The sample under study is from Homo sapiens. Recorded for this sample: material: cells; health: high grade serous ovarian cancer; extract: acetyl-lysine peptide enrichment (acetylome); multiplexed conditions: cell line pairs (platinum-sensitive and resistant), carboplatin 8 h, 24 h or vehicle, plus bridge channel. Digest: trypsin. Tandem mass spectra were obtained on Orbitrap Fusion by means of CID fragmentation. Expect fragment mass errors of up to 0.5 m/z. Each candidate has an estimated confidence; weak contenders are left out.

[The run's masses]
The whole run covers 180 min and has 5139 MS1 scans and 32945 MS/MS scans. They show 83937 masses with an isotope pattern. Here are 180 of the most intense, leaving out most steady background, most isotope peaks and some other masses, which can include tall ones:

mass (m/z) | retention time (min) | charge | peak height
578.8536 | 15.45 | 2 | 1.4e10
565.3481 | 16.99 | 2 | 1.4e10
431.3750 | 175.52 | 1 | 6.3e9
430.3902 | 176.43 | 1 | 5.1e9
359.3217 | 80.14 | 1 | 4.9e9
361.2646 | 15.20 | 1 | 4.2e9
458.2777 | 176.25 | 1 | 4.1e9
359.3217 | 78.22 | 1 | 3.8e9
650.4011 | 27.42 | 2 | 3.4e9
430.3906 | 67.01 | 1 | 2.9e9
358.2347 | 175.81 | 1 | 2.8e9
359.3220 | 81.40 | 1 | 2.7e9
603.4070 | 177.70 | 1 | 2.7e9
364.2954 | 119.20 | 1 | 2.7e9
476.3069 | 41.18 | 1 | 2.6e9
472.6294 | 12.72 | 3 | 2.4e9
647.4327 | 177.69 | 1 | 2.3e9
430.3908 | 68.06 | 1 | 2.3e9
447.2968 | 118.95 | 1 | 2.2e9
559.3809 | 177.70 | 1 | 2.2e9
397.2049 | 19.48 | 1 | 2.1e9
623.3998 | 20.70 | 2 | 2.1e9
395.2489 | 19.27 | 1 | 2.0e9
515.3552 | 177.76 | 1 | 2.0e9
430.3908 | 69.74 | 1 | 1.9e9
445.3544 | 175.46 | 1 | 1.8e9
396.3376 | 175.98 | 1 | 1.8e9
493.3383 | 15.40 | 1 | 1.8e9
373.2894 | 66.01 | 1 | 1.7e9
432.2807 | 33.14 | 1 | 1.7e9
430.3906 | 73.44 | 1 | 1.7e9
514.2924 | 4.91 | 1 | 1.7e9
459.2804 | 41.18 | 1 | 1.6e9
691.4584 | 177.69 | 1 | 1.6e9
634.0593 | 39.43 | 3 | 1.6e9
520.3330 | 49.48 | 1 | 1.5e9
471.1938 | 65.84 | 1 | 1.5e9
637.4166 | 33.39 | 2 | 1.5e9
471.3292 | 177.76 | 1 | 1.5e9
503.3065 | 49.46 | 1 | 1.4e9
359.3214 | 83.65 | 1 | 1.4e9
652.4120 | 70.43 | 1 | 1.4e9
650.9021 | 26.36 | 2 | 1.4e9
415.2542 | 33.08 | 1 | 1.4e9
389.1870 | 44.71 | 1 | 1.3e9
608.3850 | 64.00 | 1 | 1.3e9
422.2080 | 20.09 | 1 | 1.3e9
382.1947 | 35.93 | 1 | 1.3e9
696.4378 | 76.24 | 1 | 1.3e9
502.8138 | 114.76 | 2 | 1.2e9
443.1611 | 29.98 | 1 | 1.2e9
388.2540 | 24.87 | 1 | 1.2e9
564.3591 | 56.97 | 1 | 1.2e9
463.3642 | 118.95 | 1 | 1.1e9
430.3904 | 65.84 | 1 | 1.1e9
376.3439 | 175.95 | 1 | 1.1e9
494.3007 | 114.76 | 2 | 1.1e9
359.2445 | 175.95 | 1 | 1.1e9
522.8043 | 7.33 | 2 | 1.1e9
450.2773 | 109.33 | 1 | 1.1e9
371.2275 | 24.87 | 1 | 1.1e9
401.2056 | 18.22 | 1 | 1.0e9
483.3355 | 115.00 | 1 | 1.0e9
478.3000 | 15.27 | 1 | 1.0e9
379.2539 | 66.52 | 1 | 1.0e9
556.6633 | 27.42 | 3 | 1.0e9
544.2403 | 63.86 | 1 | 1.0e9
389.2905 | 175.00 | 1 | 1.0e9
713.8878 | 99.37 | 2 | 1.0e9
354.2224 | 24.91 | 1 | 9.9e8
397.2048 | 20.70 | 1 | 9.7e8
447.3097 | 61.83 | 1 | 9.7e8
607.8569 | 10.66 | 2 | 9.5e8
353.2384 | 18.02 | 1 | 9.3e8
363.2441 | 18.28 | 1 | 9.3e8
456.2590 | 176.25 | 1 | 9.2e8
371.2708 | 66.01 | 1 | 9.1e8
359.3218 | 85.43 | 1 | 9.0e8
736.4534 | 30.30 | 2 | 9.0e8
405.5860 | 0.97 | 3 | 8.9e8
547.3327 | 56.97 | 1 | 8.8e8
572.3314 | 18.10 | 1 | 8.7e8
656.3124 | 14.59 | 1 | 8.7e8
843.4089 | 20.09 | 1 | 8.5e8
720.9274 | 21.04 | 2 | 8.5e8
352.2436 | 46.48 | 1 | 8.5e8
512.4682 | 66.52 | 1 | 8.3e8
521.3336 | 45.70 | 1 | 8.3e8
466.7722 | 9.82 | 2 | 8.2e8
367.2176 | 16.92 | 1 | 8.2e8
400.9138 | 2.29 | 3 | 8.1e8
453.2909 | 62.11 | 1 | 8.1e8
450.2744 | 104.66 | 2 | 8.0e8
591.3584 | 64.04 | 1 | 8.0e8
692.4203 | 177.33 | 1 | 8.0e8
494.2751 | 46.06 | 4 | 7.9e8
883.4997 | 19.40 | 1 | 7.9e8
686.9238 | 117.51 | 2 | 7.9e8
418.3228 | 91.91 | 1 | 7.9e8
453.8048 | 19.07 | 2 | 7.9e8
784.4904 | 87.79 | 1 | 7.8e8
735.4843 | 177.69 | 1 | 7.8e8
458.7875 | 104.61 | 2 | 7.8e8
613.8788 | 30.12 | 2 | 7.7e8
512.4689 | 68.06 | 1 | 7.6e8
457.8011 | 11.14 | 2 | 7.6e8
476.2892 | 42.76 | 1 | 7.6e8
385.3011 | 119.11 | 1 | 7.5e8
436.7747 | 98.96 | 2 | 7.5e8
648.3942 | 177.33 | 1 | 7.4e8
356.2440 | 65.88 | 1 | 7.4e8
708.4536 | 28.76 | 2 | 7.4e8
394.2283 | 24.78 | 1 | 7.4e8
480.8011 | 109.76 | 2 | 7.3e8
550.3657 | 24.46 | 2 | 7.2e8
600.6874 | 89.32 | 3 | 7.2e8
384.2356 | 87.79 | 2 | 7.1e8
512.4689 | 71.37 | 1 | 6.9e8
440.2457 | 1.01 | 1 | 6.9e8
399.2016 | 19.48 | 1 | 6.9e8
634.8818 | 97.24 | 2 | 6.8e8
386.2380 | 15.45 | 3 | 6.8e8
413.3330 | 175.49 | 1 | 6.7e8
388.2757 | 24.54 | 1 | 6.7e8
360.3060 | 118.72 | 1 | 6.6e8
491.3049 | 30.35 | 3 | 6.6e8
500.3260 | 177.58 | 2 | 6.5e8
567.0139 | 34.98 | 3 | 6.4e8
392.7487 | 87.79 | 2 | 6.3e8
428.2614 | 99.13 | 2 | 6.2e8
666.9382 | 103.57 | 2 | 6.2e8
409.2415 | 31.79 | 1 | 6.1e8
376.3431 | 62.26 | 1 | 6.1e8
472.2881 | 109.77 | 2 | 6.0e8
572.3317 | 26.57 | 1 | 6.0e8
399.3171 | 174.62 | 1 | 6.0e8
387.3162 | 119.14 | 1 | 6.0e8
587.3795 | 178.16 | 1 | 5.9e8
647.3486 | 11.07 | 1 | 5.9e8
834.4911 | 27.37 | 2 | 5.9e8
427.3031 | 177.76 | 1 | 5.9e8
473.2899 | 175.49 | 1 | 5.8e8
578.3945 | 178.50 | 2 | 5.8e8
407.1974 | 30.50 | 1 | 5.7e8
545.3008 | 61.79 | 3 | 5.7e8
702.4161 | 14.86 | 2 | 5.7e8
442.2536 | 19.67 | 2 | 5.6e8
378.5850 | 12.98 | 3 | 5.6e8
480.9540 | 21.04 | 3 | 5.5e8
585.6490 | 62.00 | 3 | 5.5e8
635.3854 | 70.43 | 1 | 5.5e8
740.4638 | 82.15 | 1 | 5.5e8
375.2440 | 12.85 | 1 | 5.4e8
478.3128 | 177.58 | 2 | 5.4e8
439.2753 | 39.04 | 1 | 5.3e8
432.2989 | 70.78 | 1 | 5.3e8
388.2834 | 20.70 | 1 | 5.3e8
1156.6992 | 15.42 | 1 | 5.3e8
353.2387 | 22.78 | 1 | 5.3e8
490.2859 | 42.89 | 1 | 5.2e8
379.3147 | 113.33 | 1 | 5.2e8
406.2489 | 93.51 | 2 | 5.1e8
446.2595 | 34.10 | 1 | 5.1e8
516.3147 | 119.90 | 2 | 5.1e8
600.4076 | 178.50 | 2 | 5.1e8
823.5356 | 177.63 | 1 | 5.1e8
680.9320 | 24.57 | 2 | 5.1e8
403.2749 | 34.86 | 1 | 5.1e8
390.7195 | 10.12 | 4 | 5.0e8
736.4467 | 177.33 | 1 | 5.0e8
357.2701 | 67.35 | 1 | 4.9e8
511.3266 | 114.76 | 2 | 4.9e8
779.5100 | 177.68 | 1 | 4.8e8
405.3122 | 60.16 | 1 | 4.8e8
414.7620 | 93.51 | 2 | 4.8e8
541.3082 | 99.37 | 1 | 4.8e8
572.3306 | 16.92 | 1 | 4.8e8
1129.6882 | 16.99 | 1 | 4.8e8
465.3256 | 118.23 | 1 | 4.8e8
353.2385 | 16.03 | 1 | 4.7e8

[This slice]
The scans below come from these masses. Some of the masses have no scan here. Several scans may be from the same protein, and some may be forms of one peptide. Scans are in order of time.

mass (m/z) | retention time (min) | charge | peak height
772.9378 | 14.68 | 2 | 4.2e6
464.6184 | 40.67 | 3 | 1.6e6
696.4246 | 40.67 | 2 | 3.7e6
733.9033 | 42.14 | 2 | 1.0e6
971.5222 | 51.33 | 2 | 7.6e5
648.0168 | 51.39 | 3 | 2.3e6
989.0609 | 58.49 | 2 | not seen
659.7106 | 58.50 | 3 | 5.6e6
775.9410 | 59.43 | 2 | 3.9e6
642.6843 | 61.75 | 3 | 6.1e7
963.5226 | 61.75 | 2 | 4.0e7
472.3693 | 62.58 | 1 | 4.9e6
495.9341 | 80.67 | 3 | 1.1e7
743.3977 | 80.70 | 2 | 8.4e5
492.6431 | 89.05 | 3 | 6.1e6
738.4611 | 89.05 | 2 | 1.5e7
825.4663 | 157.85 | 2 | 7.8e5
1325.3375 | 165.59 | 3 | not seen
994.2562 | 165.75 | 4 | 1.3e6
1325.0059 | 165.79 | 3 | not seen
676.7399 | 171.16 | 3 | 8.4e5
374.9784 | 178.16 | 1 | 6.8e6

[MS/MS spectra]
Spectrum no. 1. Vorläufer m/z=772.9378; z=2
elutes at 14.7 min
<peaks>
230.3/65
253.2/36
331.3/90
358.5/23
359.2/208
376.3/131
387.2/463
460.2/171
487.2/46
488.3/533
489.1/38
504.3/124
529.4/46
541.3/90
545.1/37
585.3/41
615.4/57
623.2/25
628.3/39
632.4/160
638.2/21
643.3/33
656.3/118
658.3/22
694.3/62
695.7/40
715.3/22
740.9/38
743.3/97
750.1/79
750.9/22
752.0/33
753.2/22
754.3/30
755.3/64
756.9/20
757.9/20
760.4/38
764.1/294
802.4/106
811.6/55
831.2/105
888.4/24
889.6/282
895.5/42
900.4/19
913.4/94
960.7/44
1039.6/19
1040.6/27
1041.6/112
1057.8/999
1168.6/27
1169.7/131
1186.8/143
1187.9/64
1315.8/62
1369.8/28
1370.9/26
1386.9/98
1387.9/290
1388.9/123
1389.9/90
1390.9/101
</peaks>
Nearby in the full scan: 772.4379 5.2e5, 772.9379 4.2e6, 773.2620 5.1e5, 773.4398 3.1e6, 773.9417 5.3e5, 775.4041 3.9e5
Explained peaks: 376.3 = y1, 504.3 = y2, 632.4 = y3, 802.4 = y4, 889.6 = y5, 960.7 = y6, 1057.8 = y7, 529.4 = y7^2+, 1186.8 = y8, 359.2 = b1, 488.3 = b2, 585.3 = b3, 656.3 = b4, 743.3 = b5, 913.4 = b6, 1041.6 = b7, 487.2 = y2-NH3, 615.4 = y3-NH3, 1039.6 = y7-H2O, 1040.6 = y7-NH3, 1168.6 = y8-H2O, 895.5 = b6-H2O, 331.3 = a1, 460.2 = a2, 628.3 = a4, 1169.7 = b8 or y8-NH3, 764.1 = parent-H2O^2+, 489.1 = b2 isotope, 1187.9 = y8 isotope
Sequences that fit:
#1 (tmt)-EEPASK(ac)QQK(tmt): 99%

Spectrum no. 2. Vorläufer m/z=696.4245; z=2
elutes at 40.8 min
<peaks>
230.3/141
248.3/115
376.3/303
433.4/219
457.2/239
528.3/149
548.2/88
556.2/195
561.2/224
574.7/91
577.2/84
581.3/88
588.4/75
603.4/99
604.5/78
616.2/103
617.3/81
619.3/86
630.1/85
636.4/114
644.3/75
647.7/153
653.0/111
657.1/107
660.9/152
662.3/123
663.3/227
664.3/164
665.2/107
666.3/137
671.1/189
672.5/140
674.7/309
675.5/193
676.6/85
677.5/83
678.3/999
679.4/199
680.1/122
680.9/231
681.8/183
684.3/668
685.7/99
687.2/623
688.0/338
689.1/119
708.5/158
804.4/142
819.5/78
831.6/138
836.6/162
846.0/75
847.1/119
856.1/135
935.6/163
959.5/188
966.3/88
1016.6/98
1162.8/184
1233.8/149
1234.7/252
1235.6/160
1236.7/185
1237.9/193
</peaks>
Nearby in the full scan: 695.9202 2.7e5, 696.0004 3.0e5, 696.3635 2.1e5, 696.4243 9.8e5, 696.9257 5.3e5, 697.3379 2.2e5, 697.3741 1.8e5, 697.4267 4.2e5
Explained peaks: 376.3 = y1, 433.4 = y2, 561.2 = y3, 708.5 = y4, 836.6 = y5, 935.6 = y6, 457.2 = b2, 556.2 = b3, 684.3 = b4, 831.6 = b5, 959.5 = b6, 1016.6 = b7, 819.5 = y5-NH3, 666.3 = b4-H2O, 528.3 = a3, 687.2 = parent-H2O^2+
Sequences that fit:
#1 (tmt)-GK(ac)VQFQGK(tmt): 99%

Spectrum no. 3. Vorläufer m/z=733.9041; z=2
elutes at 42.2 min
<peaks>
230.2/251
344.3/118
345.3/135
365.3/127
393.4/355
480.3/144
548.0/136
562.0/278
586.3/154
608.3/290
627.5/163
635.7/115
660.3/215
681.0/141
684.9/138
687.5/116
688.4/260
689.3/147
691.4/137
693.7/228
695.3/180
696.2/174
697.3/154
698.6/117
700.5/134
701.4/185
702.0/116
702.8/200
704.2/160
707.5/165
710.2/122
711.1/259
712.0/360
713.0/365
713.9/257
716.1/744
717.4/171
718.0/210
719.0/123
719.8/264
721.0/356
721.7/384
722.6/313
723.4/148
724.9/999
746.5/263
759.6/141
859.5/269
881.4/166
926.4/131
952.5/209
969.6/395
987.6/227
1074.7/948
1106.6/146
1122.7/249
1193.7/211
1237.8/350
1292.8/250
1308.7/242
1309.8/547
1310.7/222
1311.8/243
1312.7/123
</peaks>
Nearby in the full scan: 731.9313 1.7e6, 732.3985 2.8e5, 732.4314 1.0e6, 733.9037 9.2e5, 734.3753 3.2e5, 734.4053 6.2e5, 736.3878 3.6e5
Explained peaks: 345.3 = y3, 586.3 = y5, 746.5 = y6, 859.5 = y7, 987.6 = y8, 1074.7 = y9, 393.4 = b1, 480.3 = b2, 608.3 = b3, 721.7 = b4, 881.4 = b5, 952.5 = b6, 1122.7 = b7, 1193.7 = b8, 1292.8 = b9, 365.3 = a1, 724.9 = parent-H2O^2+
Sequences that fit:
#1 (tmt)-YSQIC(cam)AK(ac)AVR: 99%

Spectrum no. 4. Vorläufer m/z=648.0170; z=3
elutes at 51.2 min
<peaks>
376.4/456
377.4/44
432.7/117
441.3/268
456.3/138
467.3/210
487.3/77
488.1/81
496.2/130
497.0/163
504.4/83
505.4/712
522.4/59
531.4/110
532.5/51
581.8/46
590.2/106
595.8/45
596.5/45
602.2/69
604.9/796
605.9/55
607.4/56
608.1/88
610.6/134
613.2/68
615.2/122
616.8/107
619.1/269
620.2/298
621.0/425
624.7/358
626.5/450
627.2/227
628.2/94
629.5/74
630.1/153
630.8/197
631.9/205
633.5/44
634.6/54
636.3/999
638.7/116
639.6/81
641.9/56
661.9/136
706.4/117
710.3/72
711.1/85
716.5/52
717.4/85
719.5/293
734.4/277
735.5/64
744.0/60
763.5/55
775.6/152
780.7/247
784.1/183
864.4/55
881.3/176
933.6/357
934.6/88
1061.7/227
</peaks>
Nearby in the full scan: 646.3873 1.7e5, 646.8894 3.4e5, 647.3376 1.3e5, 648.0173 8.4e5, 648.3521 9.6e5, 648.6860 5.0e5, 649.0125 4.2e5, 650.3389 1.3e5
Explained peaks: 376.4 = y1, 620.2 = y3, 734.4 = y4, 881.3 = y5, 441.3 = y5^2+, 590.2 = y7^2+, 744.0 = y10^2+, 456.3 = b2, 706.4 = b4, 763.5 = b5, 933.6 = b6, 467.3 = b6^2+, 1061.7 = b7, 531.4 = b7^2+, 604.9 = b8^2+, 661.9 = b9^2+, 719.5 = b10^2+, 784.1 = b11^2+, 487.3 = y2-H2O, 716.5 = y4-H2O, 717.4 = y4-NH3, 864.4 = y5-NH3, 522.4 = b7-H2O^2+, 595.8 = b8-H2O^2+, 505.4 = y2 or y6^2+, 377.4 = y1 isotope, 735.5 = y4 isotope, 934.6 = b6 isotope
Sequences that fit:
#1 (tmt)-LIYSGK(ac)QM(ox)NDEK(tmt): 99%

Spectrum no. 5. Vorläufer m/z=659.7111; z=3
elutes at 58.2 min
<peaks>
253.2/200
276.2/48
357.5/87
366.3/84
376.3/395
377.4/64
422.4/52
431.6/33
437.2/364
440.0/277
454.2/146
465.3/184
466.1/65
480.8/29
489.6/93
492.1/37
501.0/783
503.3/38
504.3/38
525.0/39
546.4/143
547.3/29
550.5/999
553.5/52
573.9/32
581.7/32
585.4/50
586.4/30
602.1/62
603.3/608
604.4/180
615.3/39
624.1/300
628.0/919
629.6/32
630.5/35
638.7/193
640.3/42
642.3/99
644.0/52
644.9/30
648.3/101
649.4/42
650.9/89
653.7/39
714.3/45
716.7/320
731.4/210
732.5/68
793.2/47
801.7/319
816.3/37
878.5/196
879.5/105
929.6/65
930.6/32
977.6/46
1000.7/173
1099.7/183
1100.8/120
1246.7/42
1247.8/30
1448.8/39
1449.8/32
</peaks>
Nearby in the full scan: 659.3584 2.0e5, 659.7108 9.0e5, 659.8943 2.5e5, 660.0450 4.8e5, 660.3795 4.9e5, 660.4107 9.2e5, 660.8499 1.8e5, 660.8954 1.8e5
Explained peaks: 376.3 = y1, 546.4 = y2, 603.3 = y3, 731.4 = y4, 366.3 = y4^2+, 878.5 = y5, 440.0 = y5^2+, 977.6 = y6, 489.6 = y6^2+, 525.0 = y7^2+, 638.7 = y9^2+, 615.3 = b3, 816.3 = b5, 929.6 = b6, 465.3 = b6^2+, 1000.7 = b7, 501.0 = b7^2+, 1099.7 = b8, 550.5 = b8^2+, 1246.7 = b9, 624.1 = b9^2+, 716.7 = b11^2+, 801.7 = b12^2+, 585.4 = y3-H2O, 377.4 = y1 isotope, 547.3 = y2 isotope, 604.4 = y3 isotope, 732.5 = y4 isotope, 879.5 = y5 isotope, 930.6 = b6 isotope, 1100.8 = b8 isotope, 1247.8 = b9 isotope
Sequences that fit:
#1 (tmt)-EQQSNIAVFQGK(ac)K(tmt): 99%

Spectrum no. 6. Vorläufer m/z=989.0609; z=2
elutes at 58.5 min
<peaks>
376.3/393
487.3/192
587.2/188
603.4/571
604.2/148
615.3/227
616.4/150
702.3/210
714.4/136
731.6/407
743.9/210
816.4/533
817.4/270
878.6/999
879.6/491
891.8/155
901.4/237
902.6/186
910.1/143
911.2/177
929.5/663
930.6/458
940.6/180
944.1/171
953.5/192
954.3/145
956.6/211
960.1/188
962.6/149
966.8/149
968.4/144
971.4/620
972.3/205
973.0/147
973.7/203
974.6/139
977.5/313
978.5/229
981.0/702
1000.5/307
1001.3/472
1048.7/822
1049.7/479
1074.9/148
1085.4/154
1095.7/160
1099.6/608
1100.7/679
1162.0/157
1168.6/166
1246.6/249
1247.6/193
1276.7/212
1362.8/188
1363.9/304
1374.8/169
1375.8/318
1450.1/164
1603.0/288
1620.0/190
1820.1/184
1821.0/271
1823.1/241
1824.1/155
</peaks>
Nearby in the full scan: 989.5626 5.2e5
Same neutral mass as scan 5, at another charge and at about the same time. Recurring here: that scan's b7, b8, b9, y1, y3, y4, y5 and y6.
Explained peaks: 376.3 = y1, 603.4 = y3, 731.6 = y4, 878.6 = y5, 977.5 = y6, 1048.7 = y7, 1362.8 = y10, 487.3 = b2, 615.3 = b3, 702.3 = b4, 816.4 = b5, 929.5 = b6, 1000.5 = b7, 1099.6 = b8, 1246.6 = b9, 1374.8 = b10, 714.4 = y4-NH3, 587.2 = a3, 981.0 = parent-NH3^2+, 817.4 = b5 isotope, 879.6 = y5 isotope, 930.6 = b6 isotope, 978.5 = y6 isotope, 1049.7 = y7 isotope, 1247.6 = b9 isotope
Sequences that fit:
#1 (tmt)-EQQSNIAVFQGK(ac)K(tmt): 99%

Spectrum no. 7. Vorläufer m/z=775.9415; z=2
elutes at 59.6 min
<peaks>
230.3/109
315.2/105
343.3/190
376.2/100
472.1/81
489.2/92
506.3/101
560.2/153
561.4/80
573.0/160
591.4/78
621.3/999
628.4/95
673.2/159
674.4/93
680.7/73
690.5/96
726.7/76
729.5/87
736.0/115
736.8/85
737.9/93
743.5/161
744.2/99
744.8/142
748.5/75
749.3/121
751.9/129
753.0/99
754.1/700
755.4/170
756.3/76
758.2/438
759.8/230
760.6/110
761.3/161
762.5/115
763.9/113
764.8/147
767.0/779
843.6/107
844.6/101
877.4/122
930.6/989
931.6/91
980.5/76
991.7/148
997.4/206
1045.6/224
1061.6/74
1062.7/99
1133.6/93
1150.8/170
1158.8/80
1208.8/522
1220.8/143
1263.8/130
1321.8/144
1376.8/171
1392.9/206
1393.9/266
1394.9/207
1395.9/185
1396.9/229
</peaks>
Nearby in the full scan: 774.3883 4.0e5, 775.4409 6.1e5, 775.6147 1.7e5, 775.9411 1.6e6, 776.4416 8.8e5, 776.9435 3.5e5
Explained peaks: 628.4 = y5, 729.5 = y6, 843.6 = y7, 930.6 = y8, 1045.6 = y9, 1208.8 = y10, 343.3 = b1, 506.3 = b2, 621.3 = b3, 980.5 = b7, 1150.8 = b8, 1263.8 = b9, 1376.8 = b10, 690.5 = b4-H2O, 1133.6 = b8-NH3, 315.2 = a1 or y5^2+, 767.0 = parent-H2O^2+, 931.6 = y8 isotope
Sequences that fit:
#1 (tmt)-IYDSNTGK(ac)LIR: 99%

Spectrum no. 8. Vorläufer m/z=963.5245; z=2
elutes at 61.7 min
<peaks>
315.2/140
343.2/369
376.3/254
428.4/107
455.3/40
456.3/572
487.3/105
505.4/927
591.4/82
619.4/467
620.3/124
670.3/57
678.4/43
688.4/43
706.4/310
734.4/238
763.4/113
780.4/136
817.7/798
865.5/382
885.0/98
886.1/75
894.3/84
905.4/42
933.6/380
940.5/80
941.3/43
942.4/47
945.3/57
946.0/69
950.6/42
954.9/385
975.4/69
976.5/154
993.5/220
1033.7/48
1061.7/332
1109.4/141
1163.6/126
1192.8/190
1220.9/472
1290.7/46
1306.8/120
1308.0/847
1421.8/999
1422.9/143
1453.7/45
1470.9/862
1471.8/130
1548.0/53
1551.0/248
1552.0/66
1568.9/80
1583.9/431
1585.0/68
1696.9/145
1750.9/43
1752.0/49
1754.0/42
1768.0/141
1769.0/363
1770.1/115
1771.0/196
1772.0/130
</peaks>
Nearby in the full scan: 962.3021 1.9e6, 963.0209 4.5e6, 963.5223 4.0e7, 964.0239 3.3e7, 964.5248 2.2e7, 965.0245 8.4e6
Against scan 4, this peptide measures about 15.99 Da lighter. Shared peaks include that scan's b2, b4, b5, b6, b7, y1 and y4. Shifted by that mass: that scan's y5 to 865.5.
Explained peaks: 376.3 = y1, 505.4 = y2, 734.4 = y4, 865.5 = y5, 993.5 = y6, 1163.6 = y7, 1220.9 = y8, 1308.0 = y9, 1470.9 = y10, 1583.9 = y11, 343.2 = b1, 456.3 = b2, 619.4 = b3, 706.4 = b4, 763.4 = b5, 933.6 = b6, 1061.7 = b7, 1192.8 = b8, 1306.8 = b9, 1421.8 = b10, 1551.0 = b11, 487.3 = y2-H2O, 975.4 = y6-H2O, 976.5 = y6-NH3, 1290.7 = y9-NH3, 1453.7 = y10-NH3, 688.4 = b4-H2O, 315.2 = a1, 428.4 = a2, 591.4 = a3, 678.4 = a4, 1033.7 = a7, 954.9 = parent-H2O^2+, 1422.9 = b10 isotope, 1471.8 = y10 isotope, 1552.0 = b11 isotope, 1585.0 = y11 isotope
Sequences that fit:
#1 (tmt)-LIYSGK(ac)QMNDEK(tmt): 99%

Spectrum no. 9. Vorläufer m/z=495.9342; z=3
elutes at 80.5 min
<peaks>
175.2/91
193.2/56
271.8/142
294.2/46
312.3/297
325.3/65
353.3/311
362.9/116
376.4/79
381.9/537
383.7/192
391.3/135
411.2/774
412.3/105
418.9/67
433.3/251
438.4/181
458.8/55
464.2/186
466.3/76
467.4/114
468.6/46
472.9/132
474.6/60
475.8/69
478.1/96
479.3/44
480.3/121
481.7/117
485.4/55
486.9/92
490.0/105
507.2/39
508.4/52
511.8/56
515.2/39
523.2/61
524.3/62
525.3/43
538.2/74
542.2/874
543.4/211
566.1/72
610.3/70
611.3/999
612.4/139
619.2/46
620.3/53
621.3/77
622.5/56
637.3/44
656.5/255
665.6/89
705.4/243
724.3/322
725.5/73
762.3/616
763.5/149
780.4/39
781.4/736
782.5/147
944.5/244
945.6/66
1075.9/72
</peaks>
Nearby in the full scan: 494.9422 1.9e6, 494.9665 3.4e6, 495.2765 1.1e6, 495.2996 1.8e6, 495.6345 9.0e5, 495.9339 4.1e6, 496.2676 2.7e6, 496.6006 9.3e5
Explained peaks: 175.2 = y1, 312.3 = y2, 411.2 = y3, 542.2 = y4, 271.8 = y4^2+, 705.4 = y5, 353.3 = y5^2+, 762.3 = y6, 381.9 = y6^2+, 438.4 = y7^2+, 511.8 = y8^2+, 464.2 = b2, 611.3 = b3, 724.3 = b4, 362.9 = b4^2+, 781.4 = b5, 391.3 = b5^2+, 944.5 = b6, 472.9 = b6^2+, 538.2 = b7^2+, 656.5 = b9^2+, 294.2 = y2-H2O, 524.3 = y4-H2O, 490.0 = parent-H2O^3+, 412.3 = y3 isotope, 612.4 = b3 isotope, 725.5 = b4 isotope, 763.5 = y6 isotope, 782.5 = b5 isotope, 945.6 = b6 isotope
Sequences that fit:
#1 (tmt)-AYFLGYMVHR: 99%

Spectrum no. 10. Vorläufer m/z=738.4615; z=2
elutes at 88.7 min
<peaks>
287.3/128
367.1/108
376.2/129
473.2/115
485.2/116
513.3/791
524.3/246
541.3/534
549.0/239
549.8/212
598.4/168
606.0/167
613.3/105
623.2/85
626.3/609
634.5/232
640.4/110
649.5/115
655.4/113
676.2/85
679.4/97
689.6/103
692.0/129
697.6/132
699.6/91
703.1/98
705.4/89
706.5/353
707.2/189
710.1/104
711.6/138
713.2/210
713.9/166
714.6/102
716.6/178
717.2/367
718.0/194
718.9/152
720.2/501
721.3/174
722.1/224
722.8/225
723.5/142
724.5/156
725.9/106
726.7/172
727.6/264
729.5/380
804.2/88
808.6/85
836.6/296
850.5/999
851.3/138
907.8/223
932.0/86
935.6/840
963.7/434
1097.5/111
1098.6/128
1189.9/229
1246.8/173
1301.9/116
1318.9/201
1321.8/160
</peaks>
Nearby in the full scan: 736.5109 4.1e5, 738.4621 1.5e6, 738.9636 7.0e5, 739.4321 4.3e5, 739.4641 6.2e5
Explained peaks: 541.3 = y4, 640.4 = y5, 850.5 = y7, 963.7 = y8, 1189.9 = y10, 287.3 = b1, 513.3 = b3, 626.3 = b4, 723.5 = b5, 836.6 = b6, 935.6 = b7, 1301.9 = b10, 705.4 = b5-H2O, 485.2 = a3, 598.4 = a4, 729.5 = parent-H2O^2+, 851.3 = y7 isotope
Sequences that fit:
#1 (tmt)-GPELPLVPVK(ac)R: 99%

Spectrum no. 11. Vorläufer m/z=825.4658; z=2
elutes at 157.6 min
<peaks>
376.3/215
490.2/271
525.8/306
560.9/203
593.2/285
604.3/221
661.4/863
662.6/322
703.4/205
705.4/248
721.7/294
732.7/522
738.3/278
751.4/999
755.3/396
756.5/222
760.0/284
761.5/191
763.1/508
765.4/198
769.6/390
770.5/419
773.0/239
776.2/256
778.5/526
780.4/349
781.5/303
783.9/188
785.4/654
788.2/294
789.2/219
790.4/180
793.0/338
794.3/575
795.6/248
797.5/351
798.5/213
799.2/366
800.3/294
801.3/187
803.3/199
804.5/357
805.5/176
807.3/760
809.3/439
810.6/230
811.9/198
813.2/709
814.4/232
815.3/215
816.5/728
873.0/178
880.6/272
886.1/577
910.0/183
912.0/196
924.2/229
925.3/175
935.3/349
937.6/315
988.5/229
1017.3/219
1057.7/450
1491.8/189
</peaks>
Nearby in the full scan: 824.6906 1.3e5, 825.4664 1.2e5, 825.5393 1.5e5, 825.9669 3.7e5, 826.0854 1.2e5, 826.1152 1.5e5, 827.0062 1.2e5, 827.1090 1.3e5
Explained peaks: 770.5 = y8, 1057.7 = y11, 593.2 = b3, 880.6 = b6, 816.5 = parent-H2O^2+
Sequences that fit:
#1 (tmt)-SFEGMVVAALLAGR: 60%
#2 something else: 40%

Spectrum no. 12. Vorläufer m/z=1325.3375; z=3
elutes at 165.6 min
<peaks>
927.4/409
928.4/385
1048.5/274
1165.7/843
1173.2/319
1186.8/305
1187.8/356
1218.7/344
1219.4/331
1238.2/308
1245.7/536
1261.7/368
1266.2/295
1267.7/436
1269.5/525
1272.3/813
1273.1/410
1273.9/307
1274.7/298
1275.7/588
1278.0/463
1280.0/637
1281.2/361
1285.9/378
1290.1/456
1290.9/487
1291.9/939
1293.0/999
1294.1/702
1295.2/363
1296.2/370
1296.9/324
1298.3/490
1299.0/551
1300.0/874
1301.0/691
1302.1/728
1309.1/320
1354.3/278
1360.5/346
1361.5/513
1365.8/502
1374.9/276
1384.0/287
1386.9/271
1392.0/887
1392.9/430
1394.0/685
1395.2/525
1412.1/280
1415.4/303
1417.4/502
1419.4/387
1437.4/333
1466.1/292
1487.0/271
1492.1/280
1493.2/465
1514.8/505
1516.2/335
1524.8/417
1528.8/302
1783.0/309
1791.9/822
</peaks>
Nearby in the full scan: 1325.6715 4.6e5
Explained peaks: 927.4 = y7, 1186.8 = y10, 1048.5 = b7, 1394.0 = b23^2+, 1437.4 = b24^2+
Sequences that fit:
#1 (tmt)-YPQAVFLEVDVHQC(cam)QGTAATNNISATPTFLFFR picked at isotope +2: 40%
#2 (tmt)-FNFLAPELPAVSEFSTSETM(ox)GHSADRLAAAFAVSR picked at isotope +2: 10%
#3 (tmt)-YPQAVFLEVDVHQC(cam)QGTAATNN(deam)ISATPTFLFFR picked at isotope +1: 5%
#4 something else: 45%

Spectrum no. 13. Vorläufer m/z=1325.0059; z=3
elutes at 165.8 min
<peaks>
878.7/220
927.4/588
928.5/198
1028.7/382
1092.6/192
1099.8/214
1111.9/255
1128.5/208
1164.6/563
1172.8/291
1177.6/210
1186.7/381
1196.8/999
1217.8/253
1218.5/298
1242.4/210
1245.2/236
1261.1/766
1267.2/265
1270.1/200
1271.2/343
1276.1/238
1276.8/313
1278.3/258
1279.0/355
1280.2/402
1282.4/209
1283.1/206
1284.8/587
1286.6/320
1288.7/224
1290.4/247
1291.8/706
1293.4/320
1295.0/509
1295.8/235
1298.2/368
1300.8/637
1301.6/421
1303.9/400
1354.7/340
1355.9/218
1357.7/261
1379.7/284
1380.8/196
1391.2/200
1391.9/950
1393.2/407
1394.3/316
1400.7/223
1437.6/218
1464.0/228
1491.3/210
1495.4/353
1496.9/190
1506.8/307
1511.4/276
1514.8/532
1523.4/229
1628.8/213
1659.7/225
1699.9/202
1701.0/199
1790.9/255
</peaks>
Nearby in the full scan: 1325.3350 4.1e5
Explained peaks: 927.4 = y7, 1028.7 = y8, 1099.8 = y9, 1186.7 = y10, 1628.8 = y14, 1699.9 = y15, 1177.6 = b8, 1276.8 = b9, 1391.9 = b10, 878.7 = b13^2+, 1172.8 = b19^2+, 1280.2 = b21^2+, 1437.6 = b24^2+, 1523.4 = b26^2+, 1092.6 = b17-H2O^2+, 1464.0 = b25-H2O^2+, 928.5 = y7 isotope, 1701.0 = y15 isotope
Sequences that fit:
#1 (tmt)-YPQAVFLEVDVHQC(cam)QGTAATNNISATPTFLFFR picked at isotope +1: 85%
#2 something else: 15%

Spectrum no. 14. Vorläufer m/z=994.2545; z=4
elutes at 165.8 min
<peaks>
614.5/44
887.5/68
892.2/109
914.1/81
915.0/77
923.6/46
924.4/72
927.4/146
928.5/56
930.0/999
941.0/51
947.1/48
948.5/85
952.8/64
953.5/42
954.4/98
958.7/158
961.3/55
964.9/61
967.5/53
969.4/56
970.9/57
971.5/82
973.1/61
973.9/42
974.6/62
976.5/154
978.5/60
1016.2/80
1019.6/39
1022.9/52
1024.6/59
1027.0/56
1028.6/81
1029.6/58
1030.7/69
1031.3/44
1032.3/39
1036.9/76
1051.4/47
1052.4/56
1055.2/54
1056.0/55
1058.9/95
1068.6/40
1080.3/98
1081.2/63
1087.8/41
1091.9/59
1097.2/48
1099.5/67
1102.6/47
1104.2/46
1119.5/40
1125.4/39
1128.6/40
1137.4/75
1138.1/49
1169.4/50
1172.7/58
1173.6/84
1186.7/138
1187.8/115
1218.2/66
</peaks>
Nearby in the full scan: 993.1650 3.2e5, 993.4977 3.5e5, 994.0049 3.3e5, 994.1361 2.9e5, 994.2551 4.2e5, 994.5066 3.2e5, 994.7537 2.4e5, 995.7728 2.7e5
Explained peaks: 927.4 = y7, 1028.6 = y8, 1186.7 = y10, 958.7 = b14^2+, 928.5 = y7 isotope, 1029.6 = y8 isotope, 1187.8 = y10 isotope
Sequences that fit:
#1 (tmt)-YPQAVFLEVDVHQC(cam)QGTAATNNISATPTFLFFR picked at isotope +2: 35%
#2 (tmt)-YPQAVFLEVDVHQC(cam)QGTAATN(deam)NISATPTFLFFR picked at isotope +1: 15%
#3 (tmt)-YPQAVFLEVDVHQC(cam)QGTAATNN(deam)ISATPTFLFFR picked at isotope +1: 10%
#4 (tmt)-YPQAVFLEVDVHQC(cam)Q(deam)GTAATNNISATPTFLFFR picked at isotope +1: 10%
#5 something else: 30%

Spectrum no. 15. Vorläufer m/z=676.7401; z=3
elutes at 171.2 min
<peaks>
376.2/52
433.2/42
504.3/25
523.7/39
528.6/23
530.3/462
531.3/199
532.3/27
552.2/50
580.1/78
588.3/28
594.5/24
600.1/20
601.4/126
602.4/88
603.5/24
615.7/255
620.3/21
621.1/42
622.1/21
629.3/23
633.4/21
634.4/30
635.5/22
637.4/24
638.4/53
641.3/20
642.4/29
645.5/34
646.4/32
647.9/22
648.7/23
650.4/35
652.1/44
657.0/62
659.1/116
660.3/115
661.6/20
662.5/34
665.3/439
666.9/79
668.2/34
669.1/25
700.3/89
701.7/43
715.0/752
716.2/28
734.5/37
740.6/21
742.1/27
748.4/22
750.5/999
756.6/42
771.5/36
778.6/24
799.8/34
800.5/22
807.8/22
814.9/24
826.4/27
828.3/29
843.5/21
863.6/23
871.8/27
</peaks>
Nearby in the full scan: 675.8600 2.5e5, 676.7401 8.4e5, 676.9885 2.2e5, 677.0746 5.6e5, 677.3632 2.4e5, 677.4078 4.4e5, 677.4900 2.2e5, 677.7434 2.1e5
Explained peaks: 376.2 = y1, 433.2 = y2, 530.3 = y3, 601.4 = y4, 700.3 = y5, 588.3 = b3, 615.7 = b9^2+, 665.3 = b10^2+, 531.3 = y3 isotope
Sequences that fit:
#1 (tmt)-TAWSALWLAVVAPGK(tmt): 90%

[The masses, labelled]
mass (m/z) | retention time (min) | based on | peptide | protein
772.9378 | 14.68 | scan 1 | (tmt)-EEPASK(ac)QQK(tmt) | SSB
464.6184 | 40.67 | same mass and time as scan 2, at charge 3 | (tmt)-GK(ac)VQFQGK(tmt) | SSB
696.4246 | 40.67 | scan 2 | (tmt)-GK(ac)VQFQGK(tmt) | SSB
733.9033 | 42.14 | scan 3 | (tmt)-YSQIC(cam)AK(ac)AVR | ATP5F1E
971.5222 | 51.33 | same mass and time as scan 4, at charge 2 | (tmt)-LIYSGK(ac)QM(ox)NDEK(tmt) | NEDD8
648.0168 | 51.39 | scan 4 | (tmt)-LIYSGK(ac)QM(ox)NDEK(tmt) | NEDD8
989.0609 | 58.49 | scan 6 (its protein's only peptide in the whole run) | (tmt)-EQQSNIAVFQGK(ac)K(tmt) | SRFBP1 (rests on one peptide)
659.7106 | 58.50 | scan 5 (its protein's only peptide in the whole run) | (tmt)-EQQSNIAVFQGK(ac)K(tmt) | SRFBP1 (rests on one peptide)
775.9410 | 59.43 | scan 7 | (tmt)-IYDSNTGK(ac)LIR | CTDP1
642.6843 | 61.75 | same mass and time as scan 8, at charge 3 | (tmt)-LIYSGK(ac)QMNDEK(tmt) | NEDD8
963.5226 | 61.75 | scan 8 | (tmt)-LIYSGK(ac)QMNDEK(tmt) | NEDD8
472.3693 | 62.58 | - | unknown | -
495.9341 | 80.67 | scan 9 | (tmt)-AYFLGYMVHR | POLR2B
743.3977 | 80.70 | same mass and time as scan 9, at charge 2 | (tmt)-AYFLGYMVHR | POLR2B
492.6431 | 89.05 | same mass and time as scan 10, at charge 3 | (tmt)-GPELPLVPVK(ac)R | SNRNP40
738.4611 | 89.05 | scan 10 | (tmt)-GPELPLVPVK(ac)R | SNRNP40
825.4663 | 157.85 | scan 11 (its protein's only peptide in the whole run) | (tmt)-SFEGMVVAALLAGR (uncertain) | TPBG, if the peptide is right (rests on one peptide)
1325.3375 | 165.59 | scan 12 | (tmt)-YPQAVFLEVDVHQC(cam)QGTAATNNISATPTFLFFR picked at isotope +2 (only a guess) | TXNL1, if the peptide is right
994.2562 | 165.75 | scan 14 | (tmt)-YPQAVFLEVDVHQC(cam)QGTAATNNISATPTFLFFR picked at isotope +2 (only a guess) | TXNL1, if the peptide is right
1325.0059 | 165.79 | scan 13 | (tmt)-YPQAVFLEVDVHQC(cam)QGTAATNNISATPTFLFFR picked at isotope +1 | TXNL1
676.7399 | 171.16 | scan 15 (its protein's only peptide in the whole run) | (tmt)-TAWSALWLAVVAPGK(tmt) | SUN1 (rests on one peptide)
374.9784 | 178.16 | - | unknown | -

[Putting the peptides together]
- Scans 1 and 2: 2 peptides of Lupus La protein (SSB, P05455). These scans cover residues 353-360 and 392-400 of its 408 residues.